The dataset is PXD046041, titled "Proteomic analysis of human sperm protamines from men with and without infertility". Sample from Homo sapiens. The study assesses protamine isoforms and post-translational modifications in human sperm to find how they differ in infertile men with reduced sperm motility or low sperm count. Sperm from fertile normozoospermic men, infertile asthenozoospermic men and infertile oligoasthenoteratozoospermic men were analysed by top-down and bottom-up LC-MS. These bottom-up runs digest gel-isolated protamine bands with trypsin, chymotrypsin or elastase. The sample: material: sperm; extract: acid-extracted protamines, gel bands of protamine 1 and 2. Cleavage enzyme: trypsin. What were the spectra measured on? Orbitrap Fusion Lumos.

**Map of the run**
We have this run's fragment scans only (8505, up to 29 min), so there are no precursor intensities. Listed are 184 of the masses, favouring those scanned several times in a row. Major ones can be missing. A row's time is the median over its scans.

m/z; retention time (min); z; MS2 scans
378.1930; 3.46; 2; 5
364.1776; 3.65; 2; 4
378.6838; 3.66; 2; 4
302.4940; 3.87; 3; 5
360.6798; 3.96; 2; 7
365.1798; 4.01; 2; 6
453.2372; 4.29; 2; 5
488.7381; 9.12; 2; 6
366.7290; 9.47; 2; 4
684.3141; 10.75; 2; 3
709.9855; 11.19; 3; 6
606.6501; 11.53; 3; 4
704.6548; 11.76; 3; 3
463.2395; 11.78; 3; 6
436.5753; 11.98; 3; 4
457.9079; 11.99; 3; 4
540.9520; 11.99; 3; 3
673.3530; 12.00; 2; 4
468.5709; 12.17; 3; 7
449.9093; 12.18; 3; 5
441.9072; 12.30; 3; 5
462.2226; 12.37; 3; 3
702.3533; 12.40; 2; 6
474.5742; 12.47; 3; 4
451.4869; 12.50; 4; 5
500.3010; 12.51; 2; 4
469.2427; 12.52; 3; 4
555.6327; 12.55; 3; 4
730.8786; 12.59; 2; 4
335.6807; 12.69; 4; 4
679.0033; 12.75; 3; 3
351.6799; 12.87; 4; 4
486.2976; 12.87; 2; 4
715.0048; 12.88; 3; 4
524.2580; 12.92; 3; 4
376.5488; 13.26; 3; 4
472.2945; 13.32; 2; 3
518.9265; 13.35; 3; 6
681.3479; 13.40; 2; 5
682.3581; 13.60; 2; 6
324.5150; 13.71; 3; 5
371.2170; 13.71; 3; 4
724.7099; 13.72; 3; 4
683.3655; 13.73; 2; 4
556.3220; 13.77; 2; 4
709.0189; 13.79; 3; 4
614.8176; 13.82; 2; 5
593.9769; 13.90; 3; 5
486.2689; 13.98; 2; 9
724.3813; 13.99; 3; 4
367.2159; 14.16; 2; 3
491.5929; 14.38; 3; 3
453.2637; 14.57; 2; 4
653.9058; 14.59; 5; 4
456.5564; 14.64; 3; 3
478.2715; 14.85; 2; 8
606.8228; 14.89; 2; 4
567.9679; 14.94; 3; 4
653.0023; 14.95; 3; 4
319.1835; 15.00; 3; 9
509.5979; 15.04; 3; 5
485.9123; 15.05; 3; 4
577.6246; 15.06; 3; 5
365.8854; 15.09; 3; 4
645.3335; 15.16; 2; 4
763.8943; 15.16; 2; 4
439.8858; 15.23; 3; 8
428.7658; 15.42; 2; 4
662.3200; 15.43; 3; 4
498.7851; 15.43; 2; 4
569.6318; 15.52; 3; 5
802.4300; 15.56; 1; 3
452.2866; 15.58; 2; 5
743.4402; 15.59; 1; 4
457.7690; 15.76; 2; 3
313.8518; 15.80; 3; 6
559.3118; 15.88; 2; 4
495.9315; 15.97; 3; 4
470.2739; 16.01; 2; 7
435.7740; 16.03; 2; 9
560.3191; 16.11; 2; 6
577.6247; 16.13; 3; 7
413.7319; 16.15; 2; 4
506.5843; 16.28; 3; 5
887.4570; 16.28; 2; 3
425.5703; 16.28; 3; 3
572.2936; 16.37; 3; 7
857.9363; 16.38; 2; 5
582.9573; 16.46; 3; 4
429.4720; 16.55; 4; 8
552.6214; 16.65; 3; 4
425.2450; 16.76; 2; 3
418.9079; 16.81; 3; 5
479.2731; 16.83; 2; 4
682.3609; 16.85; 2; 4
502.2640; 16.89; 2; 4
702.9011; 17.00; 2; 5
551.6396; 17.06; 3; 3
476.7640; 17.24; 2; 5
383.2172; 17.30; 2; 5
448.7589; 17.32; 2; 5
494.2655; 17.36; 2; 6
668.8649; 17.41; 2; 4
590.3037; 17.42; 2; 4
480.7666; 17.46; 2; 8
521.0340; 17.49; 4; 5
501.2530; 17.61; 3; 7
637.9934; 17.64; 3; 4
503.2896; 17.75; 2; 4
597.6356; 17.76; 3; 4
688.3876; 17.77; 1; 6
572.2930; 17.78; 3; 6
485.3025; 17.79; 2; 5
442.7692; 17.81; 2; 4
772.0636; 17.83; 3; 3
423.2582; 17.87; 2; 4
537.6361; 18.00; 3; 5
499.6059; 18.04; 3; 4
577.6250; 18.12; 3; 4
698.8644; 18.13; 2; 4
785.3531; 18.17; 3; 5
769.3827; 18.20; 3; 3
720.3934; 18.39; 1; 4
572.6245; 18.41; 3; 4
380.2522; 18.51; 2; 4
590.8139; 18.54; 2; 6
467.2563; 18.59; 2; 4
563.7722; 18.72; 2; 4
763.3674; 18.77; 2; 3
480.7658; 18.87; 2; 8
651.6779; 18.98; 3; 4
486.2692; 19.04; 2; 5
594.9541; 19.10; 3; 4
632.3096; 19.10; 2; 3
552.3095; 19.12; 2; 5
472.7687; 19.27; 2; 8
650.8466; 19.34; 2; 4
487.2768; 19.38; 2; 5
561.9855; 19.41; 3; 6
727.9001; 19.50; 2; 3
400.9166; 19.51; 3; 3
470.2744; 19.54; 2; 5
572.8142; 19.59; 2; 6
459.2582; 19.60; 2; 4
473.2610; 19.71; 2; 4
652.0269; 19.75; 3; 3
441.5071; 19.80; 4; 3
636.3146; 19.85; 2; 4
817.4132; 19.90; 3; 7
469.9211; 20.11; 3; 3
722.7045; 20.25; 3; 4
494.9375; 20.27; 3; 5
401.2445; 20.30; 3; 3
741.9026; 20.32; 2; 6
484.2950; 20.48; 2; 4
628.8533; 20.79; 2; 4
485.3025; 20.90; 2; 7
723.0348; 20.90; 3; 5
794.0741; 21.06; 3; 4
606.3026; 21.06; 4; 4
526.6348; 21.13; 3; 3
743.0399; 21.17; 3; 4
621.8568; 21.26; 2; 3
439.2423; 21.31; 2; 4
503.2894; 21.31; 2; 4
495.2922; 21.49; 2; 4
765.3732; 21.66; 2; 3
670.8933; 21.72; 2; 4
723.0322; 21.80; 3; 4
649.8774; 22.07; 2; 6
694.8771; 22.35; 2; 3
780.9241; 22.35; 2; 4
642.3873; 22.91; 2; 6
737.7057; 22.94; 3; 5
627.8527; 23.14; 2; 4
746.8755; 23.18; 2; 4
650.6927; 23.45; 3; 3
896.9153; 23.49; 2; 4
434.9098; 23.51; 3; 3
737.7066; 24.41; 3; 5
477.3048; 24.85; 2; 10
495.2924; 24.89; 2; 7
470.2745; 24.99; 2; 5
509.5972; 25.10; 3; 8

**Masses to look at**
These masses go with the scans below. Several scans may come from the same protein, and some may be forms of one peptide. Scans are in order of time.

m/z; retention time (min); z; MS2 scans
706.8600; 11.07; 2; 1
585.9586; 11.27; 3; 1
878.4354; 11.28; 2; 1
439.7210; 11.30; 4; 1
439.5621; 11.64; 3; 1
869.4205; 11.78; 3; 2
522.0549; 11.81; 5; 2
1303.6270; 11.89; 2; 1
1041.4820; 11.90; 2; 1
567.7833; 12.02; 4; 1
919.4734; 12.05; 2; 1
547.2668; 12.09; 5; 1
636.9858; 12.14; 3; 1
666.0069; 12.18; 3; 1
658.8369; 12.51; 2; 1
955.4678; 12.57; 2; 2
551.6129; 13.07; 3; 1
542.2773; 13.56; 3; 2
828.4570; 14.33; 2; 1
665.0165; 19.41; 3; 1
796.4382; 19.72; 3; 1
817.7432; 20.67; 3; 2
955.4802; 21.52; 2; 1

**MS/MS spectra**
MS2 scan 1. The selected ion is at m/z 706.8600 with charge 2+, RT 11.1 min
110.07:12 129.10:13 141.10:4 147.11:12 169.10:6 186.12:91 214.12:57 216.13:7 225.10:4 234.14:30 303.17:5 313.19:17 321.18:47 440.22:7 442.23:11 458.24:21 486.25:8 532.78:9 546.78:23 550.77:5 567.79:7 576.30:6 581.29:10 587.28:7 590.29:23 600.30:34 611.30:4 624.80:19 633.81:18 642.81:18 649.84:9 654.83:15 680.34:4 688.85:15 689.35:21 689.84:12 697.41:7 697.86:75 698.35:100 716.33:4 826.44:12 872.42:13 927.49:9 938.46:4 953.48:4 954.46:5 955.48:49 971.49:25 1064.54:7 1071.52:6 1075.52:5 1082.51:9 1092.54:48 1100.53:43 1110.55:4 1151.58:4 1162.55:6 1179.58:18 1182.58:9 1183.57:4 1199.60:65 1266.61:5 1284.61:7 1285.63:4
Top candidate: NVVEVREEHSSK
P(correct): 0.99
Assignments: imm. H 110.07, y1-H2O 129.10, y1 147.11, a2 186.12, b2 214.12, y2-H2O 216.13, int. HS 225.10, y2 234.14, y3-H2O 303.17, b3 313.19, y3 321.18, y4-H2O 440.22, b4 442.23, y4 458.24, y8++ 486.25, b9++ 546.78, y9++ 550.77, b10-H2O++ 581.29, y5 587.28, b10++ 590.29, y10++ 600.30, b11-H2O++ 624.80, b11++ 633.81, y11++ 649.84, precursor-H2O++ 697.86, precursor-NH3++ 698.35, y6 716.33, b7 826.44, y7 872.42, a8 927.49, b8-NH3 938.46, y8-H2O 953.48, y8-NH3 954.46, b8 955.48, y8 971.49, b9-NH3 1075.52, y9-H2O 1082.51, b9 1092.54, y9 1100.53, a10 1151.58, b10-NH3 1162.55, b10 1179.58, y10-NH3 1182.58, y10 1199.60, b11 1266.61

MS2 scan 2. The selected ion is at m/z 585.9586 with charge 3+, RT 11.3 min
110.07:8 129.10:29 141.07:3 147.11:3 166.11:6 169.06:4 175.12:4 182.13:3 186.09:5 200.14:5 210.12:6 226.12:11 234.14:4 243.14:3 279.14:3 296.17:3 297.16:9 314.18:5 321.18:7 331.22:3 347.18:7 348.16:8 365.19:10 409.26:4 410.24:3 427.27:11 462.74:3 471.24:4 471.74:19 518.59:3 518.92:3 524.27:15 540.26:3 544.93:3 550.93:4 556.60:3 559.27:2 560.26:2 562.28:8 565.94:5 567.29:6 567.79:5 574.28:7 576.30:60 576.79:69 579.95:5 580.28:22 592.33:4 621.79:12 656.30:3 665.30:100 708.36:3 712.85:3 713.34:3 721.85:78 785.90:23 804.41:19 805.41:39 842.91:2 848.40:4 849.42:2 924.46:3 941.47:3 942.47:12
Top candidate: ANKISYQSSSTEERR
P(correct): 0.99
Assignments: y2++ 166.11, b2-NH3 169.06, y1 175.12, b2 186.09, int. NK 243.14, b3-H2O 296.17, b3-NH3 297.16, b3 314.18, y2 331.22, b4-H2O 409.26, b4-NH3 410.24, b4 427.27, y13+++ 524.27, y9++ 540.26, y14+++ 562.28, precursor-H2O+++ 579.95, precursor-NH3+++ 580.28, y10++ 621.79, y11-H2O++ 656.30, y11++ 665.30, y12-H2O++ 712.85, y12++ 721.85, y13++ 785.90, y14++ 842.91
Likely also present: QVHPDTGISSK/2 at m/z 584.80, with y1 147.11, y2 234.14, y3 321.18, b3 365.19, y6 592.33, y8 804.41, y9 941.47

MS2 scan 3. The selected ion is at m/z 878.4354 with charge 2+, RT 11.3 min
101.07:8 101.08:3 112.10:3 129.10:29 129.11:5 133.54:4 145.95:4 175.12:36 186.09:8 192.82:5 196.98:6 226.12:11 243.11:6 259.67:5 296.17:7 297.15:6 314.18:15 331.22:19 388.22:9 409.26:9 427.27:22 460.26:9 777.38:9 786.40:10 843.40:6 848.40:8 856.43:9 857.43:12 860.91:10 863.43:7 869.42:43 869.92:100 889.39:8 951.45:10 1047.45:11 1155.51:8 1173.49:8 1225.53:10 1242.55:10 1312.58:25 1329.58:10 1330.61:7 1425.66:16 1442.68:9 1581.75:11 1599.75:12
Same neutral mass as scan 2, at another charge and at about the same time. The peaks in common include scan 2's b2, b3, b4, y1 and y2.
Top candidate: ANKISYQSSSTEERR
P(correct): 0.99
Assignments: imm. Q 101.07, y1 175.12, b2 186.09, b3-H2O 296.17, b3-NH3 297.15, b3 314.18, y2 331.22, b4-H2O 409.26, b4 427.27, y3 460.26, y6 777.38, precursor-H2O++ 869.42, precursor-NH3++ 869.92, y8 951.45, y10-NH3 1225.53, y10 1242.55, y11-NH3 1312.58, y11 1329.58, b13 1425.66, y12 1442.68, b14 1581.75

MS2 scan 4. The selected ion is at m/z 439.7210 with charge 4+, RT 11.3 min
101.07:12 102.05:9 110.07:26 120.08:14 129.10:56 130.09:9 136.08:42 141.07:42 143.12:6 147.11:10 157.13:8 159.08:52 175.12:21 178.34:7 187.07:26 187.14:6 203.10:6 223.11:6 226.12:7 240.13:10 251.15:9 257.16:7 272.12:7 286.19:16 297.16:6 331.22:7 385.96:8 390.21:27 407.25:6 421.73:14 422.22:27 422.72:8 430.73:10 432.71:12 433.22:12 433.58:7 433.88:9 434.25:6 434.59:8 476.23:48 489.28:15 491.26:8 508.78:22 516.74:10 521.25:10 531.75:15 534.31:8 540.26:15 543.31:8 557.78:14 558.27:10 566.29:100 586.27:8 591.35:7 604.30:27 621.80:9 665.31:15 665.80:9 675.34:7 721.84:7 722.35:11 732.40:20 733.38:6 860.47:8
Same neutral mass as scan 2, at another charge and at about the same time. Recurring here: that scan's y1, y2, y9++, y10++, y11++ and y12++.
Top candidate: ANKISYQSSSTEERR
P(correct): 0.99
Assignments: imm. Q 101.07, imm. E 102.05, imm. Y 136.08, y1 175.12, a3 286.19, b3-NH3 297.16, y2 331.22, y7++ 432.71, y7++ 13C 433.22, y8++ 476.23, y9-NH3++ 531.75, y9++ 540.26, y10++ 621.80, y11++ 665.31, y12++ 721.84

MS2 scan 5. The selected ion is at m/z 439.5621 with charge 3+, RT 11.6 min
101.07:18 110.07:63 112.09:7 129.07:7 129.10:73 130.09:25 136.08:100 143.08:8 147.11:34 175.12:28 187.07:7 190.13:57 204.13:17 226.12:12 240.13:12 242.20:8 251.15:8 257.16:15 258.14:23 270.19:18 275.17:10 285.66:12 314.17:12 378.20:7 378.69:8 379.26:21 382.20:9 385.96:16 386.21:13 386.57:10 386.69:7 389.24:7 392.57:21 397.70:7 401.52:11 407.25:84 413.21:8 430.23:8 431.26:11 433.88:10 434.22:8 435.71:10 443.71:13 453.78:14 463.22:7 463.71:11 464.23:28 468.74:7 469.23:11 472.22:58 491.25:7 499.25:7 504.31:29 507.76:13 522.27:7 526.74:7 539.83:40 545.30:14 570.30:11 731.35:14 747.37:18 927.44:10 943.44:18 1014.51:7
Top candidate: no reliable match

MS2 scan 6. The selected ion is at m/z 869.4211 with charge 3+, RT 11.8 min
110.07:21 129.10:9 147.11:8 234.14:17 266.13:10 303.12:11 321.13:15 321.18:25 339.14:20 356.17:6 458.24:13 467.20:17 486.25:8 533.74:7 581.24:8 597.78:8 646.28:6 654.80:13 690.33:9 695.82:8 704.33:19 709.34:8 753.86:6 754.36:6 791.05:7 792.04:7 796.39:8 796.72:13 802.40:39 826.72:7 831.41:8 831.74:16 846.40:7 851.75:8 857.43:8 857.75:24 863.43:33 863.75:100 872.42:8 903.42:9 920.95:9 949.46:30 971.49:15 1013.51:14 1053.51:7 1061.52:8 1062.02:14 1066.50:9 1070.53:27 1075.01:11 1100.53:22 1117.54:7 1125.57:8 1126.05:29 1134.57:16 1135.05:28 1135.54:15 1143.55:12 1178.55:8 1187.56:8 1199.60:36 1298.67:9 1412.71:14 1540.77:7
Relative to scan 1, this peptide measures about 1193.54 Da heavier. The peaks in common include scan 1's y2, y3, y4, y7, y8, y8++, y9 and y10.
Top candidate: NSHQNKGHYQNVVEVREEHSSK
P(correct): 0.99
Assignments: imm. H 110.07, y1-H2O 129.10, y1 147.11, y2 234.14, int. HQ 266.13, b3-H2O 321.13, y3 321.18, b3 339.14, y4 458.24, b4 467.20, y8++ 486.25, b9++ 533.74, b5 581.24, b10++ 597.78, b11-NH3++ 646.28, b11++ 654.80, b12-NH3++ 695.82, b12++ 704.33, b6 709.34, b13++ 753.86, b13++ 13C 754.36, y20+++ 802.40, y21+++ 831.41, y21+++ 13C 831.74, precursor-NH3+++ 863.75, y7 872.42, b8 903.42, y15++ 920.95, y16++ 949.46, y8 971.49, y17++ 1013.51, y18-NH3++ 1062.02, y18++ 1070.53, b18++ 1075.01, y9 1100.53, y19-NH3++ 1126.05, y19++ 1134.57, b20-NH3++ 1178.55, y10 1199.60, y11 1298.67, y12 1412.71, y13 1540.77

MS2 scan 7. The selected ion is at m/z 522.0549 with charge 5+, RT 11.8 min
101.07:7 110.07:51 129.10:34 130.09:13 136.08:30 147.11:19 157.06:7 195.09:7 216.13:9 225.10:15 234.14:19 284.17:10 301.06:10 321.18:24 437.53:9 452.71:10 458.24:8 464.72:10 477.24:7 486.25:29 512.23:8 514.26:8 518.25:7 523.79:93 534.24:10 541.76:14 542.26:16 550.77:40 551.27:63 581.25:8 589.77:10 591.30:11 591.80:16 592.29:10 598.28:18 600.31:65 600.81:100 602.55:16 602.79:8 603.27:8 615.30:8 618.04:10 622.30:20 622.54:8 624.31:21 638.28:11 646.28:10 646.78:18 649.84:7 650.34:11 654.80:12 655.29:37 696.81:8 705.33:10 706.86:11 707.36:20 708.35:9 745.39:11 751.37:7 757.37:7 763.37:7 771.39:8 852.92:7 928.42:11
Same neutral mass as scan 6, at another charge and at about the same time. The peaks in common include that scan's b5, b11++, y1, y2, y3, y4 and y8++.
Top candidate: NSHQNKGHYQNVVEVREEHSSK
P(correct): 0.99
Assignments: imm. Q 101.07, imm. H 110.07, y1-H2O 129.10, y1-NH3 130.09, imm. Y 136.08, y1 147.11, y2-H2O 216.13, b4-H2O++ 225.10, y2 234.14, y3 321.18, y4 458.24, y8-H2O++ 477.24, y8++ 486.25, y13+++ 514.26, y9-H2O++ 541.76, y9-NH3++ 542.26, y9++ 550.77, b5 581.25, y10-H2O++ 591.30, y10-H2O++ 13C 591.80, y10++ 600.31, b11-NH3++ 646.28, y11++ 649.84, y11++ 13C 650.34, b11++ 654.80, y12++ 706.86

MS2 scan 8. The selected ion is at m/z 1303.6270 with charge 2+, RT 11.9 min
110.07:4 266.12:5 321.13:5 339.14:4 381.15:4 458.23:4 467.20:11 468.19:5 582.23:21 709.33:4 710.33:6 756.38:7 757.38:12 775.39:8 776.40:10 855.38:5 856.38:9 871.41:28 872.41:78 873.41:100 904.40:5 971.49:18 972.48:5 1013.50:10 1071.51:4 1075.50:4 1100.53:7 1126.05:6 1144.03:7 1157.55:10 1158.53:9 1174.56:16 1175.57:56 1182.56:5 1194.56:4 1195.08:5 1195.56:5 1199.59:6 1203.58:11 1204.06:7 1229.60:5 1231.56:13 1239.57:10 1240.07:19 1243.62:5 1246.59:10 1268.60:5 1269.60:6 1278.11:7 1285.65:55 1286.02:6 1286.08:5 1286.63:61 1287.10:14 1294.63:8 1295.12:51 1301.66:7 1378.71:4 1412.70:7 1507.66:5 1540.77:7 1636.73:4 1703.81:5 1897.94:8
The same neutral mass as scan 6, at another charge and at about the same time. Shared peaks include scan 6's y4, y7, y8, y9, y10, y12, y13 and y17++.
Top candidate: NSHQNKGHYQNVVEVREEHSSK
P(correct): 0.99
Assignments: imm. H 110.07, b3-H2O 321.13, b3 339.14, y4 458.23, b4 467.20, b6 709.33, y7-NH3 855.38, y7 872.41, y8 971.49, y17++ 1013.50, y9 1100.53, y19-NH3++ 1126.05, y10-NH3 1182.56, b10 1194.56, b10 13C 1195.56, y10 1199.59, y21++ 1246.59, precursor-H2O++ 1294.63, precursor-NH3++ 1295.12, y12 1412.70, y13 1540.77, y14 1703.81, y16 1897.94

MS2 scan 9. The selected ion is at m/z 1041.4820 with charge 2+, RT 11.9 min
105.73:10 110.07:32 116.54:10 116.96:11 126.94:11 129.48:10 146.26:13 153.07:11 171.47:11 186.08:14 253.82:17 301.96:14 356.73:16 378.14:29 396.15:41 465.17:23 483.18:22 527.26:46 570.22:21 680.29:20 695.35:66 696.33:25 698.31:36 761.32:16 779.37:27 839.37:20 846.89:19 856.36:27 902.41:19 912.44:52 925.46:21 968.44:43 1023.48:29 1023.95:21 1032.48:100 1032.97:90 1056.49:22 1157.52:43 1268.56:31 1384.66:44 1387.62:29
Top candidate: no confident match

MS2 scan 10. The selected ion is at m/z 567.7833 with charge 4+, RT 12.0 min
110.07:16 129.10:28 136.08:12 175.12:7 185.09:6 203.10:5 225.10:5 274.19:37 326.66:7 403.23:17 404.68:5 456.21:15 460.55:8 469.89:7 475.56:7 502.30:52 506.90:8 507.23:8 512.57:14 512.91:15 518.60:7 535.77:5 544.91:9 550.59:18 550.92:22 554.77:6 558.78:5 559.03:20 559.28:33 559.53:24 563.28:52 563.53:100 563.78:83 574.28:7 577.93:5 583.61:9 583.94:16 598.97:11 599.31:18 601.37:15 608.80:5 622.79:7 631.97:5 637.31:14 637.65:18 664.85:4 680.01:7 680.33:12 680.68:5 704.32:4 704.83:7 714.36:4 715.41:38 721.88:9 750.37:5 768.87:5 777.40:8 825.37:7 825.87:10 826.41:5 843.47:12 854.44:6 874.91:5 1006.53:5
Top candidate: ETKN(deam)SHQNKGHYQNVVEVR
P(correct): 0.85
Runners-up: ETKNSHQ(deam)NKGHYQNVVEVR, probability 0.05
These differ only in where the modification sits.
Assignments (first sequence): imm. H 110.07, imm. Y 136.08, y1 175.12, a2 203.10, int. SH 225.10, y2 274.19, y3 403.23, b7-H2O++ 404.68, b4-H2O 456.21, y4 502.30, precursor-H2O++++ 563.28, precursor-NH3++++ 563.53, y9-NH3++ 563.78, y15+++ 598.97, y15+++ 13C 599.31, y5 601.37, b11-H2O++ 622.79, y16+++ 637.31, y16+++ 13C 637.65, y11++ 664.85, y17+++ 680.01, b12-H2O++ 704.32, b12-H2O++ 13C 704.83, y6 715.41, y12++ 721.88, y13-NH3++ 777.40, b14-H2O++ 825.37, b14-NH3++ 825.87, y7 843.47, y14++ 854.44, b15-H2O++ 874.91, y8 1006.53

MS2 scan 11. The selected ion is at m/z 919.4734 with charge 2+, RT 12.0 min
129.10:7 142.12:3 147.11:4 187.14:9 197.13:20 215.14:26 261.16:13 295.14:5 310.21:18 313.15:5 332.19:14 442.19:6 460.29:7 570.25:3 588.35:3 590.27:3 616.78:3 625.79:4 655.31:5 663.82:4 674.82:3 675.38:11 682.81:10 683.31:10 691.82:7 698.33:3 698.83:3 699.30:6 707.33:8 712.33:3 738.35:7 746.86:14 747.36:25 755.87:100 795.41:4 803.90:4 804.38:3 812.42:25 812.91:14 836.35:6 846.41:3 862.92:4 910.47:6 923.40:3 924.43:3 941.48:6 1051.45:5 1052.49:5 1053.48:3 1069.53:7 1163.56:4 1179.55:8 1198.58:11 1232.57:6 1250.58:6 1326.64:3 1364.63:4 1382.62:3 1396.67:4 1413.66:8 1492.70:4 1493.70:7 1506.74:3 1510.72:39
Top candidate: ITIPSQEQEHSQKANK
P(correct): 0.99
Assignments: y1-H2O 129.10, y1 147.11, a2 187.14, b2-H2O 197.13, b2 215.14, y2 261.16, int. PSQ-H2O 295.14, b3-H2O 310.21, int. PSQ 313.15, y3 332.19, int. PSQE 442.19, y4 460.29, int. PSQEQ 570.25, y5 588.35, b11++ 625.79, y11-NH3++ 655.31, y11++ 663.82, y6 675.38, y12-H2O++ 698.33, y12-NH3++ 698.83, y12++ 707.33, y13-H2O++ 746.86, y13-NH3++ 747.36, y13++ 755.87, y7-NH3 795.41, y14-NH3++ 803.90, y14++ 812.42, b15++ 846.41, y15++ 862.92, precursor-H2O++ 910.47, y8 941.48, y9 1069.53, b10 1163.56, y10 1198.58, b11-H2O 1232.57, b11 1250.58, y11 1326.64, y12-NH3 1396.67, y12 1413.66, y13-H2O 1492.70, y13-NH3 1493.70, b13 1506.74, y13 1510.72

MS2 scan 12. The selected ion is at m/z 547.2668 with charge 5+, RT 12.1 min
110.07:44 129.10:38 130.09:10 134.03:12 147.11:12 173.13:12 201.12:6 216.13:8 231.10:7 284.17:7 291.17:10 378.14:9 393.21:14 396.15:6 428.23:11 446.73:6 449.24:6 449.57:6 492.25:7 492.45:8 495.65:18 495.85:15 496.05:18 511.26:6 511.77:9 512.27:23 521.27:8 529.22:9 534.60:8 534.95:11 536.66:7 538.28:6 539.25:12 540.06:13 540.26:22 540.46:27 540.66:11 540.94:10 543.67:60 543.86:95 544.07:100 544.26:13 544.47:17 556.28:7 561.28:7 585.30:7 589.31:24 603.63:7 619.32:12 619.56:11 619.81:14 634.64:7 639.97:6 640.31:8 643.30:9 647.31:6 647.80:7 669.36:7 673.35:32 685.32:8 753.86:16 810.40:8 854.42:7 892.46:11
Top candidate: EEHSSKVQ(deam)TSLC(cam)PAHQDKLQHGSK
P(correct): 0.60
Runners-up: EEHSSKVQTSLC(cam)PAHQ(deam)DKLQHGSK, probability 0.15; none of these, probability 0.25
These differ only in where the modification sits.
Assignments (first sequence): imm. H 110.07, y1-H2O 129.10, y1-NH3 130.09, y1 147.11, int. SL-CO 173.13, int. SL 201.12, y2-H2O 216.13, a2 231.10, y3 291.17, b3-H2O 378.14, y10+++ 393.21, b3 396.15, y4 428.23, y12+++ 449.24, y12+++ 13C 449.57, y22^5 495.65, y22^5 13C 495.85, y22^5 13C2 496.05, y9-H2O++ 511.77, y9-NH3++ 512.27, y5-H2O 538.28, y5-NH3 539.25, precursor-H2O^5 543.67, precursor-NH3^5 543.86, precursor-NH3^5 13C 544.07, precursor-NH3^5 13C2 544.26, precursor-NH3^5 13C3 544.47, y5 556.28, y10++ 589.31, y6 669.36, y12++ 673.35, b12-H2O++ 685.32

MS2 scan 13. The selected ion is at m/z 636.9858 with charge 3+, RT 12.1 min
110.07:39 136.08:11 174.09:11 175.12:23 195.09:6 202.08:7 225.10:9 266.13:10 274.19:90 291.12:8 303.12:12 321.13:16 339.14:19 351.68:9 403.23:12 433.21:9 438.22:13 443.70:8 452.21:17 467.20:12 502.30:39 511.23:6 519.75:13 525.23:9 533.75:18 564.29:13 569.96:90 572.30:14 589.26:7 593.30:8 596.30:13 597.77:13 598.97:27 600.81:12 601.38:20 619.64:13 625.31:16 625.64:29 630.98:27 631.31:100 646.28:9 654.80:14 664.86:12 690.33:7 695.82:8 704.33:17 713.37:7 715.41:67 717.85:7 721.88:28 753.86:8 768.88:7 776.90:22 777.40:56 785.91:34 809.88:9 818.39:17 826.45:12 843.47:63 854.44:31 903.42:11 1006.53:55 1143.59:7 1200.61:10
Compared with scan 8, this peptide measures about 697.30 Da lighter. The peaks in common include scan 8's b3 and b4. Shifted by that mass, divided by the ion's charge: scan 8's y8 to 274.19 (y2 here), y9 to 403.23 (y3 here), y12 to 715.41 (y6 here), y13 to 843.47 (y7 here), y17++ to 664.86 (y11++ here).
Top candidate: NSHQNKGHYQNVVEVR
P(correct): 0.99
Assignments: imm. H 110.07, imm. Y 136.08, a2 174.09, y1 175.12, int. GH 195.09, b2 202.08, b4-H2O++ 225.10, int. HQ 266.13, y2 274.19, b3-H2O 321.13, b3 339.14, y3 403.23, b8-NH3++ 443.70, b8++ 452.21, b4 467.20, y4 502.30, b9-NH3++ 525.23, b9++ 533.75, y14+++ 569.96, y9++ 572.30, b10-NH3++ 589.26, b10++ 597.77, y15+++ 598.97, y10++ 600.81, precursor-H2O+++ 630.98, precursor-NH3+++ 631.31, b11-NH3++ 646.28, b11++ 654.80, y11++ 664.86, b12-NH3++ 695.82, b12++ 704.33, y12-NH3++ 713.37, y6 715.41, y12++ 721.88, b13++ 753.86, y13-H2O++ 776.90, y13-NH3++ 777.40, y13++ 785.91, b14-NH3++ 809.88, b14++ 818.39, y7-NH3 826.45, y7 843.47, y14++ 854.44, b8 903.42, y8 1006.53, y9 1143.59, y10 1200.61

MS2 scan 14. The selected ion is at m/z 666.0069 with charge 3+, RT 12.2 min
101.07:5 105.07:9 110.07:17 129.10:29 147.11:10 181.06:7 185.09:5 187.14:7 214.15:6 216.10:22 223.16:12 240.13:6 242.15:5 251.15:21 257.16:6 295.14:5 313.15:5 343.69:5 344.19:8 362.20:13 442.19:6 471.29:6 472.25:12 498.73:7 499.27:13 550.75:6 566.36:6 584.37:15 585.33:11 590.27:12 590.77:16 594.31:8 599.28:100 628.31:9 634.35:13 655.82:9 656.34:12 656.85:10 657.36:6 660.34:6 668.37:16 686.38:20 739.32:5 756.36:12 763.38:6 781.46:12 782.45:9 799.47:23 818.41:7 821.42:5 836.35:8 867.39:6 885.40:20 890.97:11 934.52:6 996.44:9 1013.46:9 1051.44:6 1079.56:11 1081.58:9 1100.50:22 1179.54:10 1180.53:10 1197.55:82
Top candidate: SQKQITIPSQEQEHSQK
P(correct): 0.99
Assignments: imm. Q 101.07, imm. H 110.07, y1-H2O 129.10, y1 147.11, int. PS 185.09, int. QI-CO 214.15, b2 216.10, int. QI 242.15, y2-H2O 257.16, int. PSQ-H2O 295.14, int. PSQ 313.15, b6++ 343.69, b3 344.19, y3 362.20, int. PSQE 442.19, int. KQIT 471.29, b4 472.25, y8-NH3++ 498.73, y4 499.27, y9++ 550.75, b5 585.33, y10-H2O++ 590.27, y10-NH3++ 590.77, y15+++ 594.31, y10++ 599.28, y5 628.31, y11++ 655.82, precursor-NH3+++ 660.34, b6-H2O 668.37, b6 686.38, y6 756.36, b7-H2O 781.46, b7-NH3 782.45, b7 799.47, y7-H2O 867.39, y7 885.40, y15++ 890.97, y8-NH3 996.44, y8 1013.46, y9 1100.50, y10-H2O 1179.54, y10-NH3 1180.53, y10 1197.55

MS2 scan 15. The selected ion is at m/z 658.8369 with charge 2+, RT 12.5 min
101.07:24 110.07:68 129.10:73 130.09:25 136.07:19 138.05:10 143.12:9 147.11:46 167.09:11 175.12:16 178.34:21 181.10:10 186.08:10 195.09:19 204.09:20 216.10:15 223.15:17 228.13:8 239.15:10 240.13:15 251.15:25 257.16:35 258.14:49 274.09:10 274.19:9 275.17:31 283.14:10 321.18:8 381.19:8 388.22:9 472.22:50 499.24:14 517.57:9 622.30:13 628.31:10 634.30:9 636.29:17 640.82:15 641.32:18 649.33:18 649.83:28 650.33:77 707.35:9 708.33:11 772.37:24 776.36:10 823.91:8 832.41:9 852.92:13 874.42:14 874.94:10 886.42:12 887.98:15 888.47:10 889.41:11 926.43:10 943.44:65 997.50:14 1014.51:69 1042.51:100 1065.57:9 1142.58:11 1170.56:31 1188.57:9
Top candidate: RLH(ox)YGENGVQK
P(correct): 0.45
Runners-up: none of these, probability 0.55
Assignments: imm. Q 101.07, imm. H 110.07, y1-H2O 129.10, y1-NH3 130.09, imm. Y 136.07, y1 147.11, int. VQ 228.13, y2-H2O 257.16, y2-NH3 258.14, y2 275.17, b8++ 472.22, precursor-H2O++ 649.83, precursor-NH3++ 650.33, b6 772.37, b7 886.42, b8 943.44, a9 1014.51, b9 1042.51, a10 1142.58, b10 1170.56

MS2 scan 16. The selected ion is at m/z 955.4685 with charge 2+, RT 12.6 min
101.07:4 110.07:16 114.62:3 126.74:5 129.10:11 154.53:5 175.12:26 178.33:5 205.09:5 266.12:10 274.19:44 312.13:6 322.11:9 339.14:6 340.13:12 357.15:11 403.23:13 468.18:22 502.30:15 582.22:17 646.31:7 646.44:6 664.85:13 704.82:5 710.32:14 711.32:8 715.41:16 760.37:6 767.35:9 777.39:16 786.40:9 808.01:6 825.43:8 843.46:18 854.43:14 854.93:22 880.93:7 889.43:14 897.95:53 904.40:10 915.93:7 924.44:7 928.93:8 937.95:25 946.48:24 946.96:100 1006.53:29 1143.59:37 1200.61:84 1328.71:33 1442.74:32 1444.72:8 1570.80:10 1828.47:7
Relative to scan 13, this peptide measures about 0.99 Da heavier. The peaks in common include that scan's y4, y6, y7, y8, y9, y10, y11++ and y14++. Moved by the same mass, divided by the ion's charge: that scan's b3 to 340.13, b4 to 468.18, b8 to 904.40, b12++ to 704.82.
Top candidate: N(deam)SHQNKGHYQNVVEVR
P(correct): 0.98
Assignments: imm. Q 101.07, imm. H 110.07, y1 175.12, int. HQ 266.12, y2 274.19, a3 312.13, b3-H2O 322.11, b3 340.13, y3 403.23, b4 468.18, y4 502.30, b5 582.22, y11++ 664.85, b12++ 704.82, b6 710.32, y6 715.41, b7 767.35, y13-NH3++ 777.39, y7 843.46, y14++ 854.43, y15-NH3++ 889.43, y15++ 897.95, b8 904.40, precursor-NH3++ 946.96, y8 1006.53, y9 1143.59, y10 1200.61, y11 1328.71, y12 1442.74, y13 1570.80

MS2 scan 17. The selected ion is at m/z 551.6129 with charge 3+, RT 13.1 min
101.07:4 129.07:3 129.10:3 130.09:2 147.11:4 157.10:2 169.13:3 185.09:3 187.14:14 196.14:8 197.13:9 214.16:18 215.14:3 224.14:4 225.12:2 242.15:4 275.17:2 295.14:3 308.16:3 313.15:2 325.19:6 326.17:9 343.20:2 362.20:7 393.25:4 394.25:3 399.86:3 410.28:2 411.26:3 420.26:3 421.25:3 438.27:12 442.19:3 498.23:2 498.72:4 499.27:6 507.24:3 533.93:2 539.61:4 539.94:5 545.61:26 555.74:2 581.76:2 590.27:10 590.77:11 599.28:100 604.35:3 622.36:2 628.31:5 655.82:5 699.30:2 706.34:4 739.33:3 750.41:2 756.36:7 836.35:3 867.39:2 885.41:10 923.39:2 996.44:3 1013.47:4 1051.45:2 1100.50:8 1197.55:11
Compared with scan 14, this peptide measures about 343.18 Da lighter. Shared peaks include that scan's y5, y6, y7, y8, y9, y10, y10++ and y11++. Shifted by that mass: that scan's b5 to 242.15 (b2 here), b6 to 343.20 (b3 here).
Top candidate: QITIPSQEQEHSQK
P(correct): 0.99
Assignments: a1 101.07, y1-H2O 129.10, y1-NH3 130.09, y1 147.11, int. PS-CO 157.10, int. PS 185.09, int. IT-CO 187.14, int. IT-H2O 197.13, a2 214.16, int. IT 215.14, b2-H2O 224.14, b2-NH3 225.12, b2 242.15, y2 275.17, int. PSQ-H2O 295.14, int. PSQ 313.15, b3-H2O 325.19, b3-NH3 326.17, b3 343.20, y3 362.20, b4-H2O 438.27, int. PSQE 442.19, y8-H2O++ 498.23, y8-NH3++ 498.72, y4 499.27, y8++ 507.24, precursor-H2O+++ 545.61, y10-H2O++ 590.27, y10-NH3++ 590.77, y10++ 599.28, b6-H2O 622.36, y5 628.31, y11++ 655.82, int. PSQEQE 699.30, y12++ 706.34, y6-NH3 739.33, b7-H2O 750.41, y6 756.36, y7-H2O 867.39, y7 885.41, y8-NH3 996.44, y8 1013.47, y9 1100.50, y10 1197.55

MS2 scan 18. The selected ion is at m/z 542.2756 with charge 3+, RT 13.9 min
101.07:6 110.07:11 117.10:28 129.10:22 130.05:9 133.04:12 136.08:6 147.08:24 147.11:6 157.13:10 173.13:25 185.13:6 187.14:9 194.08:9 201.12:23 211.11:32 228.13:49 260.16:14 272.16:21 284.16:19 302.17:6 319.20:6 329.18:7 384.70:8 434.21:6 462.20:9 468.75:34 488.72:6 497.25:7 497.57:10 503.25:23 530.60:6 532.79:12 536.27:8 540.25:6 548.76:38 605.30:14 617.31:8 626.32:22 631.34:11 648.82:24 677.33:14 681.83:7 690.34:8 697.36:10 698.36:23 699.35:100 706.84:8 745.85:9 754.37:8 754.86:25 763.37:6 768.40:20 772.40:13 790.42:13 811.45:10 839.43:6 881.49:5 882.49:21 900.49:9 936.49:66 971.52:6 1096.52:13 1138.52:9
Top candidate: VQTSLC(cam)PAHQDKLQ
P(correct): 0.99
Assignments: imm. Q 101.07, imm. H 110.07, y1-NH3 130.05, imm. C(cam) 133.04, y1 147.08, int. SL-CO 173.13, int. SL 201.12, b2-NH3 211.11, b2 228.13, y2 260.16, int. TSL-H2O 284.16, int. TSL 302.17, b3 329.18, y6++ 384.70, int. PAHQ 434.21, int. TSLC(cam) 462.20, y8++ 468.75, precursor-H2O+++ 536.27, y9-NH3++ 540.25, y9++ 548.76, y10++ 605.30, y5 631.34, y11++ 648.82, int. PAHQDK 677.33, y12-H2O++ 690.34, y12++ 699.35, y13-H2O++ 754.37, y13-NH3++ 754.86, y13++ 763.37, y6 768.40, y7 839.43, y8 936.49, y9 1096.52

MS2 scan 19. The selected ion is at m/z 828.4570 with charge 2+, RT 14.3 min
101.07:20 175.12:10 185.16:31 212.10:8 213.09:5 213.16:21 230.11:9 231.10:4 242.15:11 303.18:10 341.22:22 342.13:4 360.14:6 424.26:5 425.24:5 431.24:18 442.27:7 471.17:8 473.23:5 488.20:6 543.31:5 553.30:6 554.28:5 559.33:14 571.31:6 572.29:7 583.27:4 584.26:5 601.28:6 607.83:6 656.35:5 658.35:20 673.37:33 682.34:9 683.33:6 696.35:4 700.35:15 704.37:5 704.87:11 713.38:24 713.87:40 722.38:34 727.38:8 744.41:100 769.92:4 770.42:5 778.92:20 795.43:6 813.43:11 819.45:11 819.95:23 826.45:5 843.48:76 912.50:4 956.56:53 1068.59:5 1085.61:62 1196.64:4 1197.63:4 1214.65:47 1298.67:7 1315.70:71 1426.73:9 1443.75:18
Top candidate: VLQTEELVANKQQR
P(correct): 0.99
Assignments: imm. Q 101.07, y1 175.12, a2 185.16, int. QT-H2O 212.10, int. TE-H2O 213.09, b2 213.16, int. QT 230.11, int. TE 231.10, int. LQ 242.15, y2 303.18, b3 341.22, int. TEE-H2O 342.13, int. TEE 360.14, b4-H2O 424.26, b4-NH3 425.24, y3 431.24, b4 442.27, int. TEEL 473.23, int. QTEE 488.20, y9++ 543.31, b5-H2O 553.30, b5-NH3 554.28, y4 559.33, b5 571.31, y10++ 607.83, y5-NH3 656.35, y11++ 658.35, y5 673.37, b6-H2O 682.34, b6-NH3 683.33, b6 700.35, y12-H2O++ 713.38, y12-NH3++ 713.87, y12++ 722.38, y6-NH3 727.38, y6 744.41, y13-H2O++ 769.92, y13-H2O++ 13C 770.42, y13++ 778.92, b7-H2O 795.43, b7 813.43, precursor-H2O++ 819.45, precursor-NH3++ 819.95, y7-NH3 826.45, y7 843.48, b8 912.50, y8 956.56, y9-NH3 1068.59, y9 1085.61, y10-H2O 1196.64, y10-NH3 1197.63, y10 1214.65, y11-NH3 1298.67, y11 1315.70, y12-NH3 1426.73, y12 1443.75

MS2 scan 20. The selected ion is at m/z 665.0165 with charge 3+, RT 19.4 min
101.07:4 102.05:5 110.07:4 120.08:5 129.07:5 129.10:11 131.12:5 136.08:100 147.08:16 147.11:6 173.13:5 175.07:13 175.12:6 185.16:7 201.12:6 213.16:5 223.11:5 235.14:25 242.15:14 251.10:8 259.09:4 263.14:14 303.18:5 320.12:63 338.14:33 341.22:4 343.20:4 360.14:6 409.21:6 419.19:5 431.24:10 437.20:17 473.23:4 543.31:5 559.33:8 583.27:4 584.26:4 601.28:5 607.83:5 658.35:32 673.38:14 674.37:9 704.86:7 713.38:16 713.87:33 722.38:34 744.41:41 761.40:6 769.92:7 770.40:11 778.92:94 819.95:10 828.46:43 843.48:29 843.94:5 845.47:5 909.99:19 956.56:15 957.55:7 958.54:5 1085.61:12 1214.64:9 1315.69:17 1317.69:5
Relative to scan 19, this peptide measures about 337.13 Da heavier. The peaks in common include scan 19's y9, y9++, y10, y10++, y11, y11++, y12++ and y13++.
Top candidate: SSYVLQTEELVANKQQR
P(correct): 0.99
Assignments: imm. Q 101.07, imm. E 102.05, imm. Y 136.08, a2 147.08, b2 175.07, y1 175.12, int. VL-CO 185.16, int. VL 213.16, int. SY-CO 223.11, int. YV-CO 235.14, int. LQ 242.15, int. SY 251.10, int. EE 259.09, int. YV 263.14, y2 303.18, b3-H2O 320.12, b3 338.14, int. VLQ 341.22, int. LQT 343.20, int. TEE 360.14, a4 409.21, b4-H2O 419.19, y3 431.24, b4 437.20, int. TEEL 473.23, y9++ 543.31, y4 559.33, y10++ 607.83, y11++ 658.35, y5 673.38, y12-H2O++ 713.38, y12-NH3++ 713.87, y12++ 722.38, y6 744.41, y13-H2O++ 769.92, y13-NH3++ 770.40, y13++ 778.92, y14-NH3++ 819.95, y14++ 828.46, y7 843.48, y15++ 909.99, y8 956.56, y9 1085.61, y10 1214.64, y11 1315.69

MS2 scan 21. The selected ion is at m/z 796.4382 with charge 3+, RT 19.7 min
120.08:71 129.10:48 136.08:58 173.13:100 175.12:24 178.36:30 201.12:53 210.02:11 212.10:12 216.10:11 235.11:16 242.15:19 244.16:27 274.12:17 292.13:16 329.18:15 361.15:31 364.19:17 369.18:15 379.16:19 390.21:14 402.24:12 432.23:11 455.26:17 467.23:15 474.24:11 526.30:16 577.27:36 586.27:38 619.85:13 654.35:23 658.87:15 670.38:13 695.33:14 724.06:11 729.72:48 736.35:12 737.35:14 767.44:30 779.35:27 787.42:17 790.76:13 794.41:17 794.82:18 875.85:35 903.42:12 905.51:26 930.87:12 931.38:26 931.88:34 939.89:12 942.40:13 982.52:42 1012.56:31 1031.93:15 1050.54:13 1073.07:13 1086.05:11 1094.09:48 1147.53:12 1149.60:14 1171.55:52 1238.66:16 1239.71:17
Top candidate: SIYSQTEKLVAGKSQIQAPNPK
P(correct): 0.90
Assignments: y1-H2O 129.10, imm. Y 136.08, a2 173.13, b2 201.12, y2 244.16, int. SQI 329.18, int. YSQ-H2O 361.15, b3 364.19, int. YSQ 379.16, y4 455.26, y5 526.30, y12++ 619.85, y6 654.35, y20+++ 729.72, y7 767.44, precursor-NH3+++ 790.76, y9 982.52, y19++ 1012.56, b9 1050.54, y20++ 1094.09, b10 1149.60, y12 1238.66

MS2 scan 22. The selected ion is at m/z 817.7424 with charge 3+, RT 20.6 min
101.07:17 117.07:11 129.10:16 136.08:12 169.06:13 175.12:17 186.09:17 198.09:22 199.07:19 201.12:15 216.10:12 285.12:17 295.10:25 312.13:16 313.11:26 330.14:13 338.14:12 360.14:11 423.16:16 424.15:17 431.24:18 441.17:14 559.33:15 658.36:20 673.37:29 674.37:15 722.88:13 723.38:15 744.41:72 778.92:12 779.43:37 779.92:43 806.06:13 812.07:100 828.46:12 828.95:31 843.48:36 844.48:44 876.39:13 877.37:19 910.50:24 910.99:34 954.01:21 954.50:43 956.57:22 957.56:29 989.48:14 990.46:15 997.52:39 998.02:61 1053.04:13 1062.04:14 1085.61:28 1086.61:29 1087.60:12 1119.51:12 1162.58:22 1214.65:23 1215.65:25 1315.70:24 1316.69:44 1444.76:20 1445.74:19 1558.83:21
Against scan 20, the neutral mass is about 458.18 Da heavier. Recurring here: scan 20's y5, y6, y7, y8, y9, y10, y11 and y11++.
Top candidate: QGGSQSSYVLQ(deam)TEELVANKQQR
P(correct): 0.98
Assignments: a1 101.07, imm. Y 136.08, b2-NH3 169.06, y1 175.12, b2 186.09, int. SQ-H2O 198.09, int. SQ 216.10, b4-H2O 312.13, b4-NH3 313.11, b4 330.14, int. SSY 338.14, int. Q(deam)TE 360.14, y3 431.24, b5-NH3 441.17, y4 559.33, y11++ 658.36, y5 673.37, y12++ 722.88, y6 744.41, y13++ 779.43, precursor-NH3+++ 812.07, y14++ 828.95, y7 843.48, b9-H2O 876.39, b9-NH3 877.37, y15++ 910.50, y16++ 954.01, y8 956.57, b10-H2O 989.48, b10-NH3 990.46, y17++ 997.52, y17++ 13C 998.02, y18-NH3++ 1053.04, y9 1085.61, y9 13C 1086.61, b11-NH3 1119.51, y10 1214.65, y10 13C 1215.65, y11 1315.70, y12 1444.76

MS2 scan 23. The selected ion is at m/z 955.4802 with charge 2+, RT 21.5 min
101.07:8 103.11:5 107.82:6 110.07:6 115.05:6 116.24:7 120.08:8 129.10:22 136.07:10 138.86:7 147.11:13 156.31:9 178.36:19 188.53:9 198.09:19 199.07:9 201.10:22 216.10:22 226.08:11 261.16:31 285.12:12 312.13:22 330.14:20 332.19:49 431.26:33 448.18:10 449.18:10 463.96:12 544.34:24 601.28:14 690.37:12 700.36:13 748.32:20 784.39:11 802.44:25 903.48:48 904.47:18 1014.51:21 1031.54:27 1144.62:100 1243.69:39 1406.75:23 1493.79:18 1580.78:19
Top candidate: GGSQSSYVLQTEELVANK
P(correct): 0.99
Assignments: imm. Q 101.07, b2 115.05, y1-H2O 129.10, imm. Y 136.07, y1 147.11, int. SQ-H2O 198.09, int. SQ 216.10, y2 261.16, b4-H2O 312.13, b4 330.14, y3 332.19, y4 431.26, y5 544.34, b8-H2O 748.32, y7 802.44, y8 903.48, y9-NH3 1014.51, y9 1031.54, y10 1144.62, y11 1243.69, y12 1406.75, y13 1493.79

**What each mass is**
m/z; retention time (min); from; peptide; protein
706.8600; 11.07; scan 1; NVVEVREEHSSK; SEMG1
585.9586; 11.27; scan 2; ANKISYQSSSTEERR; SEMG1
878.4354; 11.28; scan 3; ANKISYQSSSTEERR; SEMG1
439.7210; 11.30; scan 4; ANKISYQSSSTEERR; SEMG1
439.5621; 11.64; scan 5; no label; -
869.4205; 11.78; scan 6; NSHQNKGHYQNVVEVREEHSSK; SEMG1
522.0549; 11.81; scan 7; NSHQNKGHYQNVVEVREEHSSK; SEMG1
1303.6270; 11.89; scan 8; NSHQNKGHYQNVVEVREEHSSK; SEMG1
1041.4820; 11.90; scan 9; no label; -
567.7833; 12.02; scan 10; ETKN(deam)SHQNKGHYQNVVEVR (site uncertain); SEMG1
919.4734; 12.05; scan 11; ITIPSQEQEHSQKANK; SEMG1
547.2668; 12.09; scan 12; EEHSSKVQ(deam)TSLC(cam)PAHQDKLQHGSK (uncertain); SEMG1, if the peptide is right
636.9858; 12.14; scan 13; NSHQNKGHYQNVVEVR; SEMG1
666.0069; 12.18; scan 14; SQKQITIPSQEQEHSQK; SEMG1
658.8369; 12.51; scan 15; RLH(ox)YGENGVQK (only a guess); SEMG1, if the peptide is right
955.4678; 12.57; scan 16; N(deam)SHQNKGHYQNVVEVR; SEMG1
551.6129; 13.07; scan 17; QITIPSQEQEHSQK; SEMG1
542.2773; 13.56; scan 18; VQTSLC(cam)PAHQDKLQ; SEMG1
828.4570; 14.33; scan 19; VLQTEELVANKQQR; SEMG1
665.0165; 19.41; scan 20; SSYVLQTEELVANKQQR; SEMG1
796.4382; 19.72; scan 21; SIYSQTEKLVAGKSQIQAPNPK; SEMG1
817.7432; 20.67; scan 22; QGGSQSSYVLQ(deam)TEELVANKQQR; SEMG1
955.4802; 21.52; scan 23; GGSQSSYVLQTEELVANK; SEMG1

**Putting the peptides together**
- Scans 1, 2, 3, 4, 6, 7, 8, 10, 11, 13, 14, 16, 17, 18, 19, 20, 21, 22 and 23: 14 peptides of Semenogelin-1 (SEMG1, P04279). These scans cover residues 187-247, 283-297, 326-345 and 373-394 of its 462 residues. Scans 12 and 15 may belong here too.